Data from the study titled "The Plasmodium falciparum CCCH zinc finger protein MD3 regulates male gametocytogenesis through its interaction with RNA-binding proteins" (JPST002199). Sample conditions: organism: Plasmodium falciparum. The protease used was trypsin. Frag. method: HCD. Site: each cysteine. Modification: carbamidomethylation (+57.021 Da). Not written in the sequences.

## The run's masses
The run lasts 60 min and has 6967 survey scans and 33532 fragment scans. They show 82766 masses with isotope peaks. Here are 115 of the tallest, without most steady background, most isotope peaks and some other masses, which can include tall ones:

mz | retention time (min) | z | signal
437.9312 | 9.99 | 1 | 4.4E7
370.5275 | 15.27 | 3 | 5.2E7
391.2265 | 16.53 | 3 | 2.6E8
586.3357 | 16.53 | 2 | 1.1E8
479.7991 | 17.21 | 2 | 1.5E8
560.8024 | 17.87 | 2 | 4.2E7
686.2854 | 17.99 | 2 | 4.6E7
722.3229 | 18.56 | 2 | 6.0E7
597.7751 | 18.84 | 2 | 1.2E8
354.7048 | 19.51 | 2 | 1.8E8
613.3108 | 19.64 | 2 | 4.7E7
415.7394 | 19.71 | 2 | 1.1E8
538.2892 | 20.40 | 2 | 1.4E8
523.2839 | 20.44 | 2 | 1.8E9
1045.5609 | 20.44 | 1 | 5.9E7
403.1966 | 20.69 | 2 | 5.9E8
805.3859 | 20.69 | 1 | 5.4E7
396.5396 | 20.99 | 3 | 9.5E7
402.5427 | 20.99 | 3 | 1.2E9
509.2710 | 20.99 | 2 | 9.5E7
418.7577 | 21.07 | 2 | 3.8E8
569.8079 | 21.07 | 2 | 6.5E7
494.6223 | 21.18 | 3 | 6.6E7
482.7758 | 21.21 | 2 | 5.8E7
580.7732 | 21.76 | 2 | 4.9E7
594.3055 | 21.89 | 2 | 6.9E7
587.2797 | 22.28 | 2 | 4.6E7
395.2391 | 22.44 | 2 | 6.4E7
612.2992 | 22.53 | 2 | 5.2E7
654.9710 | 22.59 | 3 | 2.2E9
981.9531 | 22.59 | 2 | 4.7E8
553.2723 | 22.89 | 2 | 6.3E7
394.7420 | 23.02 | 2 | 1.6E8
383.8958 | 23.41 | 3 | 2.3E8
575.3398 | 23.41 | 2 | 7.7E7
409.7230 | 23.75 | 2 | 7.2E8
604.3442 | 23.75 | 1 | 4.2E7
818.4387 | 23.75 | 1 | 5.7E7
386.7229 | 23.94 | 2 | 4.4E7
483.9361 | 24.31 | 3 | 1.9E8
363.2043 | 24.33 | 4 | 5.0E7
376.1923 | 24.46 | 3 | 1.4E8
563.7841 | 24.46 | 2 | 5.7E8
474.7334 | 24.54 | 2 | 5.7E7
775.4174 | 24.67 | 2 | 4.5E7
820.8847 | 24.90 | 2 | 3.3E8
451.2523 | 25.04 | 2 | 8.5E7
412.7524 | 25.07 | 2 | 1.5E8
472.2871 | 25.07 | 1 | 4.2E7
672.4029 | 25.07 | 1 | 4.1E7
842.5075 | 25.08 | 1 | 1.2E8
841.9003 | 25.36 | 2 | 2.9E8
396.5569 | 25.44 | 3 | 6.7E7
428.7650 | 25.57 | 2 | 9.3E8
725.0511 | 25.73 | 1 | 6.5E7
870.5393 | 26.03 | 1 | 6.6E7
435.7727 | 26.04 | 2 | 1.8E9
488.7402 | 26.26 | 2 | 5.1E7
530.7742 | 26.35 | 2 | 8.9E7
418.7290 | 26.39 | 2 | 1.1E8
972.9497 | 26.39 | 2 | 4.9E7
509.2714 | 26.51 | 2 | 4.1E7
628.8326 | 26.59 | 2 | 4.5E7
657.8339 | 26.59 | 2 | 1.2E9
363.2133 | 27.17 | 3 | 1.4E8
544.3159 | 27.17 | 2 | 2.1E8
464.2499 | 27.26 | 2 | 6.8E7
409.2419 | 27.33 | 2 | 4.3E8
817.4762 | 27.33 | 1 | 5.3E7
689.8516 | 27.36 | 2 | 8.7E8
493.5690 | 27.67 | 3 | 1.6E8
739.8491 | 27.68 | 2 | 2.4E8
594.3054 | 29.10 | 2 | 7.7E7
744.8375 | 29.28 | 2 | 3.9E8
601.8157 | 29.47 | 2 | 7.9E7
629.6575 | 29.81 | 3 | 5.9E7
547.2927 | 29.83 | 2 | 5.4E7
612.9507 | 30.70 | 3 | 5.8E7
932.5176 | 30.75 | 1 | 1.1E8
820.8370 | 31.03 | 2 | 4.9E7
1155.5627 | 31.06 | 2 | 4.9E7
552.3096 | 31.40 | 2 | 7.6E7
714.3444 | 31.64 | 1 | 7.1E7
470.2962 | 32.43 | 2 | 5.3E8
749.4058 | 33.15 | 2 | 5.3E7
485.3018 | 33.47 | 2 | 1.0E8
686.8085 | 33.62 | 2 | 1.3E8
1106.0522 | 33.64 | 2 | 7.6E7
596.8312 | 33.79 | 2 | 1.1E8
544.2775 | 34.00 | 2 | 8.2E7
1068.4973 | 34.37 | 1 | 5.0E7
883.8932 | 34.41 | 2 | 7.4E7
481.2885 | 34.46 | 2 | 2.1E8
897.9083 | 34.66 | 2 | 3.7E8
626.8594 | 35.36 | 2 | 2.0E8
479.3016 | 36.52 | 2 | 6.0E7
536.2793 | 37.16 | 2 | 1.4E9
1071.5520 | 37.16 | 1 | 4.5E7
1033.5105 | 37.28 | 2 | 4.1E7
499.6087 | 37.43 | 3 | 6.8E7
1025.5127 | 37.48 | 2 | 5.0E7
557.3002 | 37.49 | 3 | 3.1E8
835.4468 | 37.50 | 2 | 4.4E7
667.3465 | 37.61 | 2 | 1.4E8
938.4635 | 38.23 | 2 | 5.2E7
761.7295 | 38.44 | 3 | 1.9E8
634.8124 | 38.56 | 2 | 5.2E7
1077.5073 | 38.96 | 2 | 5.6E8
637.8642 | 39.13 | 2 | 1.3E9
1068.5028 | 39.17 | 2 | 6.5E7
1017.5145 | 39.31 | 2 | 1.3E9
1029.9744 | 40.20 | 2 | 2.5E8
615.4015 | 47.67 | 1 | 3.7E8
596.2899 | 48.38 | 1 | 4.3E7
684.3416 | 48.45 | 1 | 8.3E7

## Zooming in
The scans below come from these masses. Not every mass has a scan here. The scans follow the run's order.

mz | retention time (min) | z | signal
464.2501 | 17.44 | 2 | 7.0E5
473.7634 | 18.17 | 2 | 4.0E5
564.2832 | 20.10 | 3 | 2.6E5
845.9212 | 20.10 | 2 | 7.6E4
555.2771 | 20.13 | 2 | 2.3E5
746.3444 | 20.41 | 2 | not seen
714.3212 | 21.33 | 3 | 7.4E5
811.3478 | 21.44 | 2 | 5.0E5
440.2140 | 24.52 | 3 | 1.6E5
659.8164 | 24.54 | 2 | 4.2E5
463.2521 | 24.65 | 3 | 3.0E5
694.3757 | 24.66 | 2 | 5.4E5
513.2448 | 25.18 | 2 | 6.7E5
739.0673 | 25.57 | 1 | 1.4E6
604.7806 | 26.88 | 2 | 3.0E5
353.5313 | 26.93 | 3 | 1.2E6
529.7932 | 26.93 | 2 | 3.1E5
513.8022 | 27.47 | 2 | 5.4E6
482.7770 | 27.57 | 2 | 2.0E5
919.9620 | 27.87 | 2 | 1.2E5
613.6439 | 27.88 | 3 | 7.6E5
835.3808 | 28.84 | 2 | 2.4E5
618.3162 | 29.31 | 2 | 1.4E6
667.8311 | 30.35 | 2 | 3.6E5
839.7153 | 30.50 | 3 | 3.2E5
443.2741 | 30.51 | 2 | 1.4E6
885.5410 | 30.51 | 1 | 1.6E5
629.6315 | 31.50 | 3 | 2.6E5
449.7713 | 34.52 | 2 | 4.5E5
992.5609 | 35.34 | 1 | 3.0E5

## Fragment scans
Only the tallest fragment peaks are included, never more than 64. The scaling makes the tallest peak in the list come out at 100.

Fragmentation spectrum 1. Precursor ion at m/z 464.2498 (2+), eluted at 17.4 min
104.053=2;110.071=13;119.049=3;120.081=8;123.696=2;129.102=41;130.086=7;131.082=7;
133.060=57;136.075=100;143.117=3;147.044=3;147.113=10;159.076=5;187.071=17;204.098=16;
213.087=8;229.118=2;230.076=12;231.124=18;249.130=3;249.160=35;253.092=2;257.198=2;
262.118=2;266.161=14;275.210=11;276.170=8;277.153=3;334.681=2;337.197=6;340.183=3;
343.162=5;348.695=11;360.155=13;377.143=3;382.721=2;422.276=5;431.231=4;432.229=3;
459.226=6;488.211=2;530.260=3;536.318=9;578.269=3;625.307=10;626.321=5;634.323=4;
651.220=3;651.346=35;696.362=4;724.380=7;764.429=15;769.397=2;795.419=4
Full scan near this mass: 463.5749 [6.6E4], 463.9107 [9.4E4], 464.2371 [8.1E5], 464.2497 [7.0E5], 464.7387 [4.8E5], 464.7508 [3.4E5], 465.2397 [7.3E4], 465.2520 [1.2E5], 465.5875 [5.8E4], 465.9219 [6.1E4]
Top hit: YLDNFKK - fair, 65%; else YIDNFKK - speculative, 30%
Peaks accounted for, taking the likeliest candidate: 120.08 [imm. F]; 129.10 [y1-H2O]; 130.09 [y1-NH3]; 136.08 [imm. Y]; 147.11 [y1]; 229.12 [int. LD]; 230.08 [int. DN]; 249.16 [a2]; 257.20 [y2-H2O]; 262.12 [int. NF]; 275.21 [y2]; 276.17 [int. FK]; 277.15 [b2]; 343.16 [int. LDN]; 377.14 [int. DNF]; 382.72 [y6++]; 422.28 [y3]; 488.21 [b4-H2O]; 536.32 [y4]; 634.32 [y5-NH3]; 651.35 [y5]; 764.43 [y6]

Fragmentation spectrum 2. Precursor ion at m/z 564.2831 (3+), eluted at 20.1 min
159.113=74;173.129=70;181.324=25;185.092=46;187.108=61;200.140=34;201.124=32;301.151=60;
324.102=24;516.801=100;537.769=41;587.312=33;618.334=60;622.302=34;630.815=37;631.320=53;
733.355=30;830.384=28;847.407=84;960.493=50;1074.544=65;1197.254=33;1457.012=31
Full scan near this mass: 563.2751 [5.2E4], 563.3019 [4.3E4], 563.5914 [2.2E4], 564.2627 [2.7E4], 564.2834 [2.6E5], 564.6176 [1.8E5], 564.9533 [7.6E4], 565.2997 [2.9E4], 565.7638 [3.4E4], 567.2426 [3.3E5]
Top hit: ETTVSVNINDSNNRK - firm, 99%
Peaks accounted for: 159.11 [int. VS-CO]; 173.13 [int. TV-CO]; 187.11 [int. VS]; 201.12 [int. TV]; 301.15 [y5-NH3++]; 537.77 [y9++]; 587.31 [y10++]; 618.33 [y5]; 622.30 [y11-NH3++]; 630.82 [y11++]; 631.32 [y11++ 13C]; 733.36 [y6]; 830.38 [y7-NH3]; 847.41 [y7]; 960.49 [y8]; 1074.54 [y9]

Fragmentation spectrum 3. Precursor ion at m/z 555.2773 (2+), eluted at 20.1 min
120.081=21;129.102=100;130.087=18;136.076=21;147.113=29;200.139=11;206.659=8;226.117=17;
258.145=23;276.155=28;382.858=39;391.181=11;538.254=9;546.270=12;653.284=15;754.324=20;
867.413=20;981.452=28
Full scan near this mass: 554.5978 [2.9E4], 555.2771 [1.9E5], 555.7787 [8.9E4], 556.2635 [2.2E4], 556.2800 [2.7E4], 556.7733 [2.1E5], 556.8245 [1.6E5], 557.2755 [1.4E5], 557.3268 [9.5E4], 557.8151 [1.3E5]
Top hit: KNLTDFDEK - firm, 99%
Peaks accounted for: 120.08 [imm. F]; 129.10 [y1-H2O]; 130.09 [y1-NH3]; 147.11 [y1]; 226.12 [b2-NH3]; 258.15 [y2-H2O]; 276.16 [y2]; 391.18 [y3]; 538.25 [y4]; 546.27 [precursor-H2O++]; 653.28 [y5]; 754.32 [y6]; 867.41 [y7]; 981.45 [y8]

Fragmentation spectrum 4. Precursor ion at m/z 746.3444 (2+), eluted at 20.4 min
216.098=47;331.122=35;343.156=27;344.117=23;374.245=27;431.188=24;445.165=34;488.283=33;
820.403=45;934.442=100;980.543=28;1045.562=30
Top hit: TNDNINSNMNNIK - firm, 99%
Peaks accounted for: 216.10 [b2]; 331.12 [b3]; 374.25 [y3]; 445.17 [b4]; 488.28 [y4]; 820.40 [y7]; 934.44 [y8]

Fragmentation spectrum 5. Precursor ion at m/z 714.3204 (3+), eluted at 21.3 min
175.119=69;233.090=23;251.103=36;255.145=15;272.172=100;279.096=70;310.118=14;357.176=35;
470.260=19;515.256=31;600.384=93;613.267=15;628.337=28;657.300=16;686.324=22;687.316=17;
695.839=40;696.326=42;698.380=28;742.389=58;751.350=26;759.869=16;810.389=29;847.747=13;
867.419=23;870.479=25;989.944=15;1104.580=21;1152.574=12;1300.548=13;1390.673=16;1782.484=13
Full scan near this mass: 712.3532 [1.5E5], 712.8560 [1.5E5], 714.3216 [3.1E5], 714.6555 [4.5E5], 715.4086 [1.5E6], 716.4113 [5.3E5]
Top hit: YDENTQGNDSFKNINEPR - firm, 99%
Peaks accounted for: 175.12 [y1]; 251.10 [a2]; 255.15 [y2-NH3]; 272.17 [y2]; 279.10 [b2]; 357.18 [int. INE]; 515.26 [y4]; 628.34 [y5]; 695.84 [y12++]; 742.39 [y6]; 751.35 [y13-NH3++]; 759.87 [y13++]; 810.39 [y14++]; 867.42 [y15++]; 870.48 [y7]; 1104.58 [y9]; 1390.67 [y12]

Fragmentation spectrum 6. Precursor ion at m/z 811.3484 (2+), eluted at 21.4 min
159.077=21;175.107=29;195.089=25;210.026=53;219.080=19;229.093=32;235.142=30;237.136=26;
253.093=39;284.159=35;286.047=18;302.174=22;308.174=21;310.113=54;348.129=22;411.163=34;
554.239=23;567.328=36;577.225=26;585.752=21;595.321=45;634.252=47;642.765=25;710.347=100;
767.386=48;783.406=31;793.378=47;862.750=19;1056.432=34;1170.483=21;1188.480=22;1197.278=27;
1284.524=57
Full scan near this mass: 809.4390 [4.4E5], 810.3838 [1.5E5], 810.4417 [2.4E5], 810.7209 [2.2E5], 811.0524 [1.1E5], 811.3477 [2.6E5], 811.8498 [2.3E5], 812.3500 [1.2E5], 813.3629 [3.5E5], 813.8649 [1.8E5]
Top hit: MSEIHTNNENNYVG - good, 90%
Peaks accounted for: 175.11 [y2]; 219.08 [b2]; 577.23 [b10-NH3++]; 634.25 [b11-NH3++]; 642.77 [b11++]; 1056.43 [b9]; 1170.48 [b10]; 1284.52 [b11]

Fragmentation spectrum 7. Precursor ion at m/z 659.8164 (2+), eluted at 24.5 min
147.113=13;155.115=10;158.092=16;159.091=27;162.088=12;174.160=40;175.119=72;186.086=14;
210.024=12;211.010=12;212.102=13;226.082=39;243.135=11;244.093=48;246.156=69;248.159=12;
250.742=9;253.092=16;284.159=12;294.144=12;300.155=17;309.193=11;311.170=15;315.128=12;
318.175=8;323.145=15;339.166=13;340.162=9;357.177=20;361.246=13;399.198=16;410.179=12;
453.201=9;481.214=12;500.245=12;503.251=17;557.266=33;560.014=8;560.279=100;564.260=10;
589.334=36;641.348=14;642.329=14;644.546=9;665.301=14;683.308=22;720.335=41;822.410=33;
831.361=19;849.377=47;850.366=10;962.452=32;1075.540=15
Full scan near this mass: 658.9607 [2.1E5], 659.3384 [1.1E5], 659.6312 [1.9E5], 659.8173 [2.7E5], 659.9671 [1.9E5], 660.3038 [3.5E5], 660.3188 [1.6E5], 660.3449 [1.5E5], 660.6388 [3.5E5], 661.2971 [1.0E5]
Top hit: ENLLEYGTHDK - firm, 99%
Peaks accounted for: 147.11 [y1]; 226.08 [b2-H2O]; 244.09 [b2]; 339.17 [b3-H2O]; 357.18 [b3]; 399.20 [y3]; 500.25 [y4]; 557.27 [y5]; 720.34 [y6]; 831.36 [y7-H2O]; 849.38 [y7]; 962.45 [y8]; 1075.54 [y9]

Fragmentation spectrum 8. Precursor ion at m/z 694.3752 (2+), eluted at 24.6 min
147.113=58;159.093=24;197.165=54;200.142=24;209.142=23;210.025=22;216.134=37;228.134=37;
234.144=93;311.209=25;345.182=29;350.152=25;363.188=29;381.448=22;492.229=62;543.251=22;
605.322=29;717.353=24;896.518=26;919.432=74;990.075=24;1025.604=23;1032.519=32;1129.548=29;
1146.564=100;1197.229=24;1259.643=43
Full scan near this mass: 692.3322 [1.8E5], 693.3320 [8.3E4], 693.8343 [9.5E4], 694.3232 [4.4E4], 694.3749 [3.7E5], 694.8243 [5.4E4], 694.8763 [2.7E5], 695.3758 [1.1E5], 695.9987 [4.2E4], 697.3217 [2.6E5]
Top hit: KININEAIEESK - firm, 99%
Peaks accounted for: 147.11 [y1]; 216.13 [y2-H2O]; 228.13 [int. IN]; 234.14 [y2]; 345.18 [y3-H2O]; 363.19 [y3]; 492.23 [y4]; 605.32 [y5]; 896.52 [b8]; 919.43 [y8]; 1032.52 [y9]; 1129.55 [y10-NH3]; 1146.56 [y10]; 1259.64 [y11]

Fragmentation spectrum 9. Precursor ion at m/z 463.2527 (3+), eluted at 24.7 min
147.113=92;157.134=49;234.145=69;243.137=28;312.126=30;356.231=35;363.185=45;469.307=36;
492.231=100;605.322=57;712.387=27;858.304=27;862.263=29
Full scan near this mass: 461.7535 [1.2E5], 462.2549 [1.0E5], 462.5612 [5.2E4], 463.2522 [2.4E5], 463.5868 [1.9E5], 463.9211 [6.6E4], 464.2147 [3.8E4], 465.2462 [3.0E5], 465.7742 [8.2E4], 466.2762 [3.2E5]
The same neutral mass as scan 8, in a different charge state and at about the same time. The peaks in common include that scan's y1, y2, y3, y4 and y5.
Top hit: KININEAIEESK - firm, 99%
Peaks accounted for: 147.11 [y1]; 234.15 [y2]; 356.23 [b3]; 363.19 [y3]; 469.31 [b4]; 492.23 [y4]; 605.32 [y5]; 712.39 [b6]

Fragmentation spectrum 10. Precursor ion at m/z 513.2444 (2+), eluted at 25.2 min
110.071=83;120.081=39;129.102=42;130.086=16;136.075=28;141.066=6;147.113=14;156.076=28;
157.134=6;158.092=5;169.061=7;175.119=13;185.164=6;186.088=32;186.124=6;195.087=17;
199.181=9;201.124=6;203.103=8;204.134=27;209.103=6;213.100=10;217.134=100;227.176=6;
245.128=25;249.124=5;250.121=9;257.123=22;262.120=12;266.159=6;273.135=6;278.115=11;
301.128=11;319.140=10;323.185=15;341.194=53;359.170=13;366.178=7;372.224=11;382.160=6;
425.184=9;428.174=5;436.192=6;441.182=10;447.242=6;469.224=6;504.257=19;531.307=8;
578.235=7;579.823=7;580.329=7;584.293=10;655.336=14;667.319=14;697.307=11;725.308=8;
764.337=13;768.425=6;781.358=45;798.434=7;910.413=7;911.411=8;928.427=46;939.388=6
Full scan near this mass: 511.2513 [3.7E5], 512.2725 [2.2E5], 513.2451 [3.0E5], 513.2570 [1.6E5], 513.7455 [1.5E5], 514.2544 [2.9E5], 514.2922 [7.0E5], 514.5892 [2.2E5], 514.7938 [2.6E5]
Top hit: PFNYYHGK - firm, 99%
Peaks accounted for: 110.07 [imm. H]; 120.08 [imm. F]; 129.10 [y1-H2O]; 130.09 [y1-NH3]; 136.08 [imm. Y]; 147.11 [y1]; 186.12 [y2-H2O]; 195.09 [int. HG]; 204.13 [y2]; 217.13 [a2]; 245.13 [b2]; 262.12 [int. FN]; 273.14 [int. YH-CO]; 278.12 [int. NY]; 301.13 [int. YH]; 323.19 [y3-H2O]; 341.19 [y3]; 359.17 [b3]; 425.18 [int. FNY]; 504.26 [y4]; 578.24 [int. NYYH]; 667.32 [y5]; 764.34 [y6-NH3]; 781.36 [y6]; 911.41 [y7-NH3]; 928.43 [y7]

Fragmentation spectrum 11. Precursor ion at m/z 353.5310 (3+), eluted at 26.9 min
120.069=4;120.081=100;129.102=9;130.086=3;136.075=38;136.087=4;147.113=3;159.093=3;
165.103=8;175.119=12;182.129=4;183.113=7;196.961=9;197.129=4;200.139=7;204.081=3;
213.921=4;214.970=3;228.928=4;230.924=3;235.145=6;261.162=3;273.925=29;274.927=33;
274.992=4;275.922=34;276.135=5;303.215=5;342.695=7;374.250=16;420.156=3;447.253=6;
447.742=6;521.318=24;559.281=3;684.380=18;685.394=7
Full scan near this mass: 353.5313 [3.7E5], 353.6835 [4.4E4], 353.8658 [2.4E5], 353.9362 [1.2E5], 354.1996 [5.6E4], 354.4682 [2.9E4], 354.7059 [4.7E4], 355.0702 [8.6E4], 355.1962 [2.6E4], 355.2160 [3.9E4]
Top hit: FQVYFAKR - firm, 99%
Peaks accounted for: 120.08 [imm. F]; 136.08 [imm. Y]; 175.12 [y1]; 200.14 [int. AK]; 261.16 [y4++]; 276.14 [b2]; 303.22 [y2]; 342.70 [y5++]; 374.25 [y3]; 447.74 [y7-NH3++]; 521.32 [y4]; 684.38 [y5]

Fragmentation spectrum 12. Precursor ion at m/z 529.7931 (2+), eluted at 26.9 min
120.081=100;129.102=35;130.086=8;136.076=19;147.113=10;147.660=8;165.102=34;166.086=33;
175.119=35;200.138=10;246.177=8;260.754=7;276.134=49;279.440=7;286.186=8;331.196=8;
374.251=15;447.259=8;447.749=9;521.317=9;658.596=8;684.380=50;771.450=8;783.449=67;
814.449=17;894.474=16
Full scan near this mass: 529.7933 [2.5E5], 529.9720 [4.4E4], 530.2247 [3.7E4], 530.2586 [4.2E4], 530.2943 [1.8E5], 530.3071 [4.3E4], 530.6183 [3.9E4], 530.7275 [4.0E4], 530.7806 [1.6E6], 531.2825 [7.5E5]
The same neutral mass as scan 11, in a different charge state and at about the same time. The peaks in common include that scan's b2, y1, y3, y4 and y5.
Top hit: FQVYFAKR - firm, 99%
Peaks accounted for: 120.08 [imm. F]; 136.08 [imm. Y]; 175.12 [y1]; 200.14 [int. AK]; 276.13 [b2]; 286.19 [y2-NH3]; 374.25 [y3]; 447.75 [y7-NH3++]; 521.32 [y4]; 684.38 [y5]; 783.45 [y6]; 894.47 [y7-NH3]

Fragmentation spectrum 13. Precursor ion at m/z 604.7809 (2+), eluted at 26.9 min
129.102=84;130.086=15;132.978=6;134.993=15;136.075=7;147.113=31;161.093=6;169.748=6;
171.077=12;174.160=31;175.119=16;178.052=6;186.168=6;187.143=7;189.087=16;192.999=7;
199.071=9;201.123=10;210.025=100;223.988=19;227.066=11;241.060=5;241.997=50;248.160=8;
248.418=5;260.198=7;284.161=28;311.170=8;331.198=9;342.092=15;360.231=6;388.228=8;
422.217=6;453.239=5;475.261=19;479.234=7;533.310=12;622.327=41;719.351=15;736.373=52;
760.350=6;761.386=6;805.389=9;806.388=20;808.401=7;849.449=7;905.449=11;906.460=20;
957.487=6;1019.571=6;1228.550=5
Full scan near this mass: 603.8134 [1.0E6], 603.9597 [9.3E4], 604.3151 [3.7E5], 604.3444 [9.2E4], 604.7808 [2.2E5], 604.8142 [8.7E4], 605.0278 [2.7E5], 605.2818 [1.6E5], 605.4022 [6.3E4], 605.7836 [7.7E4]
Top hit: EDDLNFSNVR - firm, 98%
Peaks accounted for: 175.12 [y1]; 227.07 [b2-H2O]; 342.09 [b3-H2O]; 388.23 [y3]; 475.26 [y4]; 622.33 [y5]; 719.35 [y6-NH3]; 736.37 [y6]; 849.45 [y7]

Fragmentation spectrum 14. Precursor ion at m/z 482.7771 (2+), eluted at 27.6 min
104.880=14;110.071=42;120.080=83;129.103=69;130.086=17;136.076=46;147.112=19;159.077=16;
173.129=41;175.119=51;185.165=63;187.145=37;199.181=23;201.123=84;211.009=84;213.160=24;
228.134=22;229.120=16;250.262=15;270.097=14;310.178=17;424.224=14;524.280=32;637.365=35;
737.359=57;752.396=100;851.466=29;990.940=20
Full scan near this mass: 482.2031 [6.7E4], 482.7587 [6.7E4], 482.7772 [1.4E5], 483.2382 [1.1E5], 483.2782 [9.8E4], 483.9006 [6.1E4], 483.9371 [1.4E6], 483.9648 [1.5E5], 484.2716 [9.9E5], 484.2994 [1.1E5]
Top hit: IVDIYVSR - good, 95%
Peaks accounted for: 136.08 [imm. Y]; 175.12 [y1]; 185.17 [a2]; 213.16 [b2]; 310.18 [b3-H2O]; 524.28 [y4]; 637.37 [y5]; 752.40 [y6]; 851.47 [y7]

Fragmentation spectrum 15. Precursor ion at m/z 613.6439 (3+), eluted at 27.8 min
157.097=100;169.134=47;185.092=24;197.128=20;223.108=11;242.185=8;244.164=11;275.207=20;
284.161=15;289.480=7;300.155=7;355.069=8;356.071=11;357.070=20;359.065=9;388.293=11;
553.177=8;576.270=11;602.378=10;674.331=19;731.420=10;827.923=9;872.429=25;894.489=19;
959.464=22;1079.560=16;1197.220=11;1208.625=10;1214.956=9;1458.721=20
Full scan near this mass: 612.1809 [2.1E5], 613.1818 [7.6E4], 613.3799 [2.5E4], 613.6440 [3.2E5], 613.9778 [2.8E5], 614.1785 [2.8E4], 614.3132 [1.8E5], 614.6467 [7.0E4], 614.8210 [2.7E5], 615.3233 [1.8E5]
Top hit: SPPVSYEANYEDVIKK - firm, 99%
Peaks accounted for: 157.10 [a2]; 169.13 [int. PV-CO]; 185.09 [b2]; 197.13 [int. PV]; 242.19 [int. IK]; 275.21 [y2]; 284.16 [int. PVS]; 388.29 [y3]; 576.27 [int. PVSYE]; 602.38 [y5]; 731.42 [y6]; 827.92 [y14++]; 894.49 [y7]; 1079.56 [y9]; 1208.63 [y10]; 1458.72 [y12]

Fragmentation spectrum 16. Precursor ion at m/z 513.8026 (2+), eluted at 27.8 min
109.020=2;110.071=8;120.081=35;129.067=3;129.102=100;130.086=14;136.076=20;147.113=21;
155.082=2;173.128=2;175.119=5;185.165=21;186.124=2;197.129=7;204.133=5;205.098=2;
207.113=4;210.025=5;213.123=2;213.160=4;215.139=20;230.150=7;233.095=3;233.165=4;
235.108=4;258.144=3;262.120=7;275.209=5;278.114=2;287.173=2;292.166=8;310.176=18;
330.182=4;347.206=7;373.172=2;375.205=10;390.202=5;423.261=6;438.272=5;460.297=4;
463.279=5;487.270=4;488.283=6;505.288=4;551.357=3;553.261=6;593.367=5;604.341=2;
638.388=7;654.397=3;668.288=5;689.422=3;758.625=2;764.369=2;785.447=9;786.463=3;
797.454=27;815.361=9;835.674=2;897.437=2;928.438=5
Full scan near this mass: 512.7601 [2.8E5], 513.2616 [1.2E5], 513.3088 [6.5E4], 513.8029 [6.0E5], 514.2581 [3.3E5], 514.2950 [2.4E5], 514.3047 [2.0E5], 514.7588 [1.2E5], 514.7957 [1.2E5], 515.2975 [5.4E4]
Top hit: TKGFGLIYK - firm, 99%
Peaks accounted for: 120.08 [imm. F]; 129.10 [y1-H2O]; 130.09 [y1-NH3]; 136.08 [imm. Y]; 147.11 [y1]; 213.12 [b2-NH3]; 230.15 [b2]; 262.12 [int. GFG]; 287.17 [b3]; 292.17 [y2-H2O]; 310.18 [y2]; 375.21 [int. GFGL]; 423.26 [y3]; 463.28 [y8++]; 505.29 [precursor-NH3++]; 593.37 [y5]; 604.34 [b6]; 797.45 [y7]

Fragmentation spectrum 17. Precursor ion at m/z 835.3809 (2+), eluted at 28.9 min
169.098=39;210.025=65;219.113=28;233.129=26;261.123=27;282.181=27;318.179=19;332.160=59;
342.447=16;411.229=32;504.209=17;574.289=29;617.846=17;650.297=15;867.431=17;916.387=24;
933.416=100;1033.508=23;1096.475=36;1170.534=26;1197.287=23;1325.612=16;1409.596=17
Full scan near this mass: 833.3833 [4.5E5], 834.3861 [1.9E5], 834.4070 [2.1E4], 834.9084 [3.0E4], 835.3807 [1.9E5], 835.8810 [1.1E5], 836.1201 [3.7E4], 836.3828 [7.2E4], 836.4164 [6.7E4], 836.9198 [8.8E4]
Top hit: YPAIEYPGSEMNNGK - good, 90%
Peaks accounted for: 169.10 [int. PA]; 233.13 [a2]; 261.12 [b2]; 282.18 [int. PAI]; 318.18 [y3]; 332.16 [b3]; 574.29 [b5]; 916.39 [y9-NH3]; 933.42 [y9]; 1096.48 [y10]

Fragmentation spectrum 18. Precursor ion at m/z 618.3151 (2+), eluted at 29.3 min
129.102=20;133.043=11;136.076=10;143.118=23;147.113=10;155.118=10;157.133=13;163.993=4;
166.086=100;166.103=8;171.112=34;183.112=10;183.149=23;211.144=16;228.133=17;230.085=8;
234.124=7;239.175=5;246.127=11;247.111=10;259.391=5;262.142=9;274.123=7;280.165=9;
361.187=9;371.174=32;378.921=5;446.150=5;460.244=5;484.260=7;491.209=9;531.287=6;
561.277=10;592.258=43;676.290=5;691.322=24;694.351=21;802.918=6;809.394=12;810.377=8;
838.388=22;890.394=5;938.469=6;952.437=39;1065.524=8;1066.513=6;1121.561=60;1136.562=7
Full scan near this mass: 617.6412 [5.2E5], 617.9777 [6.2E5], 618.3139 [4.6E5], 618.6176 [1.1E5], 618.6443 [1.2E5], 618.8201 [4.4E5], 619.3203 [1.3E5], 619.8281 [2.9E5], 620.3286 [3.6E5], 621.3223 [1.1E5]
Top hit: VAINFVTNDDK - firm, 99%
Peaks accounted for: 129.10 [y1-H2O]; 143.12 [a2]; 147.11 [y1]; 171.11 [b2]; 262.14 [y2]; 361.19 [int. NFV]; 446.15 [int. TNDD]; 491.21 [y4]; 592.26 [y5]; 691.32 [y6]; 838.39 [y7]; 952.44 [y8]; 1065.52 [y9]; 1136.56 [y10]

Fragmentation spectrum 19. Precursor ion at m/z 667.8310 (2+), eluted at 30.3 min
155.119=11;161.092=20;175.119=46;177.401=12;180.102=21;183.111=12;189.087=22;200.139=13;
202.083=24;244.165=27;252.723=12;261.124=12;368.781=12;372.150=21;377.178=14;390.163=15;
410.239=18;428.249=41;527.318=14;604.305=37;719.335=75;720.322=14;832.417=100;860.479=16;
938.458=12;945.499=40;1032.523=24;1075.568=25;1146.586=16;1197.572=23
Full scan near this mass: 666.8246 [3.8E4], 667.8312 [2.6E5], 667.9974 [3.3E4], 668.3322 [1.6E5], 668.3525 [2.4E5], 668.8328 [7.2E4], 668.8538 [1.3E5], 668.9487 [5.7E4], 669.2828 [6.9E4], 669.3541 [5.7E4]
Top hit: TSNSLLDNLSDR - firm, 99%
Peaks accounted for: 161.09 [a2]; 175.12 [y1]; 189.09 [b2]; 202.08 [int. SN]; 372.15 [b4-H2O]; 377.18 [y3]; 390.16 [b4]; 428.25 [int. NSLL]; 604.31 [y5]; 719.34 [y6]; 832.42 [y7]; 945.50 [y8]; 1032.52 [y9]; 1146.59 [y10]

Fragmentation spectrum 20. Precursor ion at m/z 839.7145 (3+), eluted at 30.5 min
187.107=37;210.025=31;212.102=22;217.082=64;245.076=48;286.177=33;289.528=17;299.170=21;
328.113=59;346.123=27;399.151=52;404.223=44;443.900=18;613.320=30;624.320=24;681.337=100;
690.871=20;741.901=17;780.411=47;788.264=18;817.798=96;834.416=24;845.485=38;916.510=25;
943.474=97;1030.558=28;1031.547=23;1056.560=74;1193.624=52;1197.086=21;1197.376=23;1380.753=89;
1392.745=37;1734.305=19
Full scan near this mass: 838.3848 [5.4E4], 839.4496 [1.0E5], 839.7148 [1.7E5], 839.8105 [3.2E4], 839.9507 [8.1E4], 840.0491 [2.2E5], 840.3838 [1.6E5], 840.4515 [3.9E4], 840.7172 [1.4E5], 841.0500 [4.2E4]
Top hit: DETAASDCADTPNILYVGPHQSR - good, 90%
Peaks accounted for: 212.10 [int. PN]; 217.08 [a2]; 245.08 [b2]; 328.11 [b3-H2O]; 346.12 [b3]; 399.15 [b4-H2O]; 624.32 [y5]; 681.34 [y6]; 690.87 [y12++]; 780.41 [y7]; 943.47 [y8]; 1056.56 [y9]
Likely co-fragmented peptide: SVVAQYNASQLITQR [z=2] - 187.11 [b2]; 286.18 [b3]; 404.22 [y3]; 845.49 [y7]; 1030.56 [y9]; 1193.62 [y10]

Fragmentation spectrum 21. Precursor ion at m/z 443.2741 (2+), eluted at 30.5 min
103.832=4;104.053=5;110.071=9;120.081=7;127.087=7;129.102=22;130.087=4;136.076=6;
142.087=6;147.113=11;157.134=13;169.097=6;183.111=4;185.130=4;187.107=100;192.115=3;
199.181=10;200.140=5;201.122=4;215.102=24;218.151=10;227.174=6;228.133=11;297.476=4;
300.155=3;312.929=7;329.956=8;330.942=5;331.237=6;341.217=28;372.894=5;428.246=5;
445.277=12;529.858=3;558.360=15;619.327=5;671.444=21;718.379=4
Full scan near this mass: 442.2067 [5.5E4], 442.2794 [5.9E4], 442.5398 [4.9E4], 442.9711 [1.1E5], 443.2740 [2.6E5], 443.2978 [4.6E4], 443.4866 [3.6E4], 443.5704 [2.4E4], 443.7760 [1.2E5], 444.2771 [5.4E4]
Top hit: DVIINIAK - good, 95%
Peaks accounted for: 129.10 [y1-H2O]; 130.09 [y1-NH3]; 147.11 [y1]; 157.13 [int. IA-CO]; 185.13 [int. IA]; 187.11 [a2]; 199.18 [int. II-CO]; 200.14 [y2-H2O]; 201.12 [y2-NH3]; 215.10 [b2]; 218.15 [y2]; 227.17 [int. II]; 228.13 [int. IN]; 331.24 [y3]; 341.22 [int. IIN]; 428.25 [y4-NH3]; 445.28 [y4]; 558.36 [y5]; 671.44 [y6]

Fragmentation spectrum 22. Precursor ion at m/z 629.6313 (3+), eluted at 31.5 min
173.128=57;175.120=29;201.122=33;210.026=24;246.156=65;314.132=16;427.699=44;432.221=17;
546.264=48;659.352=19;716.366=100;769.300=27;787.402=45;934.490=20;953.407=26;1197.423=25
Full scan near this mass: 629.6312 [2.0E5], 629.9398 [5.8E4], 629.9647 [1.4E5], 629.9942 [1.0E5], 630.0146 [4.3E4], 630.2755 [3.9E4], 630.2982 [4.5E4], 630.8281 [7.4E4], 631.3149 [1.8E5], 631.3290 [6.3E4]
Top hit: LDEHNCLAFAGLNADAR - firm, 99%
Peaks accounted for: 175.12 [y1]; 201.12 [a2]; 246.16 [y2]; 432.22 [y4]; 546.26 [y5]; 659.35 [y6]; 716.37 [y7]; 769.30 [b6]; 787.40 [y8]; 934.49 [y9]; 953.41 [b8]

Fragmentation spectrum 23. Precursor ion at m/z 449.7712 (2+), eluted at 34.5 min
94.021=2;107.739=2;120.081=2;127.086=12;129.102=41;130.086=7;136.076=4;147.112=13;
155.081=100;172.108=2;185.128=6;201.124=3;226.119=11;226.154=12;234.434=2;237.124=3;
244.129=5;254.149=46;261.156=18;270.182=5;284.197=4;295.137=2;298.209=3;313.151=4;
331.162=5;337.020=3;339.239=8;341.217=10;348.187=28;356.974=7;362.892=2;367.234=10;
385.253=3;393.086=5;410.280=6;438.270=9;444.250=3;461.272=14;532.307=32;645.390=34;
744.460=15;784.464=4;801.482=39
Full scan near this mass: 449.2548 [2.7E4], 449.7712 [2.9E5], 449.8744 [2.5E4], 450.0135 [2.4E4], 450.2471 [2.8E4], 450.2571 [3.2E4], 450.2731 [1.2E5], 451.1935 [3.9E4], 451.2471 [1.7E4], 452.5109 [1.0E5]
Top hit: PGVLALSNK - firm, 99%
Peaks accounted for: 127.09 [a2]; 129.10 [y1-H2O]; 130.09 [y1-NH3]; 147.11 [y1]; 155.08 [b2]; 185.13 [int. LA]; 201.12 [int. LS]; 226.15 [a3]; 244.13 [y2-NH3]; 254.15 [b3]; 261.16 [y2]; 270.18 [int. GVL]; 284.20 [int. VLA]; 331.16 [y3-NH3]; 339.24 [a4]; 341.22 [int. GVLA]; 348.19 [y3]; 367.23 [b4]; 438.27 [b5]; 461.27 [y4]; 532.31 [y5]; 645.39 [y6]; 744.46 [y7]; 801.48 [y8]

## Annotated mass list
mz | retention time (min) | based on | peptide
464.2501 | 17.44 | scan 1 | YLDNFKK (I or L uncertain)
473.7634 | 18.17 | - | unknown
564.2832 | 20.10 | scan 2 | ETTVSVNINDSNNRK
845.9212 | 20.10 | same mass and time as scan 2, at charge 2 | ETTVSVNINDSNNRK
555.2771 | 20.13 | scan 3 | KNLTDFDEK
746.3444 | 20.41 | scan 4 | TNDNINSNMNNIK
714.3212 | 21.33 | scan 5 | YDENTQGNDSFKNINEPR
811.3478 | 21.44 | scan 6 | MSEIHTNNENNYVG
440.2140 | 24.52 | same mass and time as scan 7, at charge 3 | ENLLEYGTHDK
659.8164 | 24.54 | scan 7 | ENLLEYGTHDK
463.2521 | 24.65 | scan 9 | KININEAIEESK
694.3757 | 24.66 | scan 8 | KININEAIEESK
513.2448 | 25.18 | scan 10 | PFNYYHGK
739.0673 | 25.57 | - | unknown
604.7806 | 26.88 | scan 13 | EDDLNFSNVR
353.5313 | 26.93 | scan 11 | FQVYFAKR
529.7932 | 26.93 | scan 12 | FQVYFAKR
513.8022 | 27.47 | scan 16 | TKGFGLIYK
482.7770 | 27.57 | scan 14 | IVDIYVSR
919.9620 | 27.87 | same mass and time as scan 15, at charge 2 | SPPVSYEANYEDVIKK
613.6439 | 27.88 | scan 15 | SPPVSYEANYEDVIKK
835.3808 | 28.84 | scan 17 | YPAIEYPGSEMNNGK
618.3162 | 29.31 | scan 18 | VAINFVTNDDK
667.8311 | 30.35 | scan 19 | TSNSLLDNLSDR
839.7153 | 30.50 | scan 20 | DETAASDCADTPNILYVGPHQSR
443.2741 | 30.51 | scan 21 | DVIINIAK
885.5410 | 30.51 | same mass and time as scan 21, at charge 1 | DVIINIAK
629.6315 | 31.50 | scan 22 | LDEHNCLAFAGLNADAR
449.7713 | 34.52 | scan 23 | PGVLALSNK
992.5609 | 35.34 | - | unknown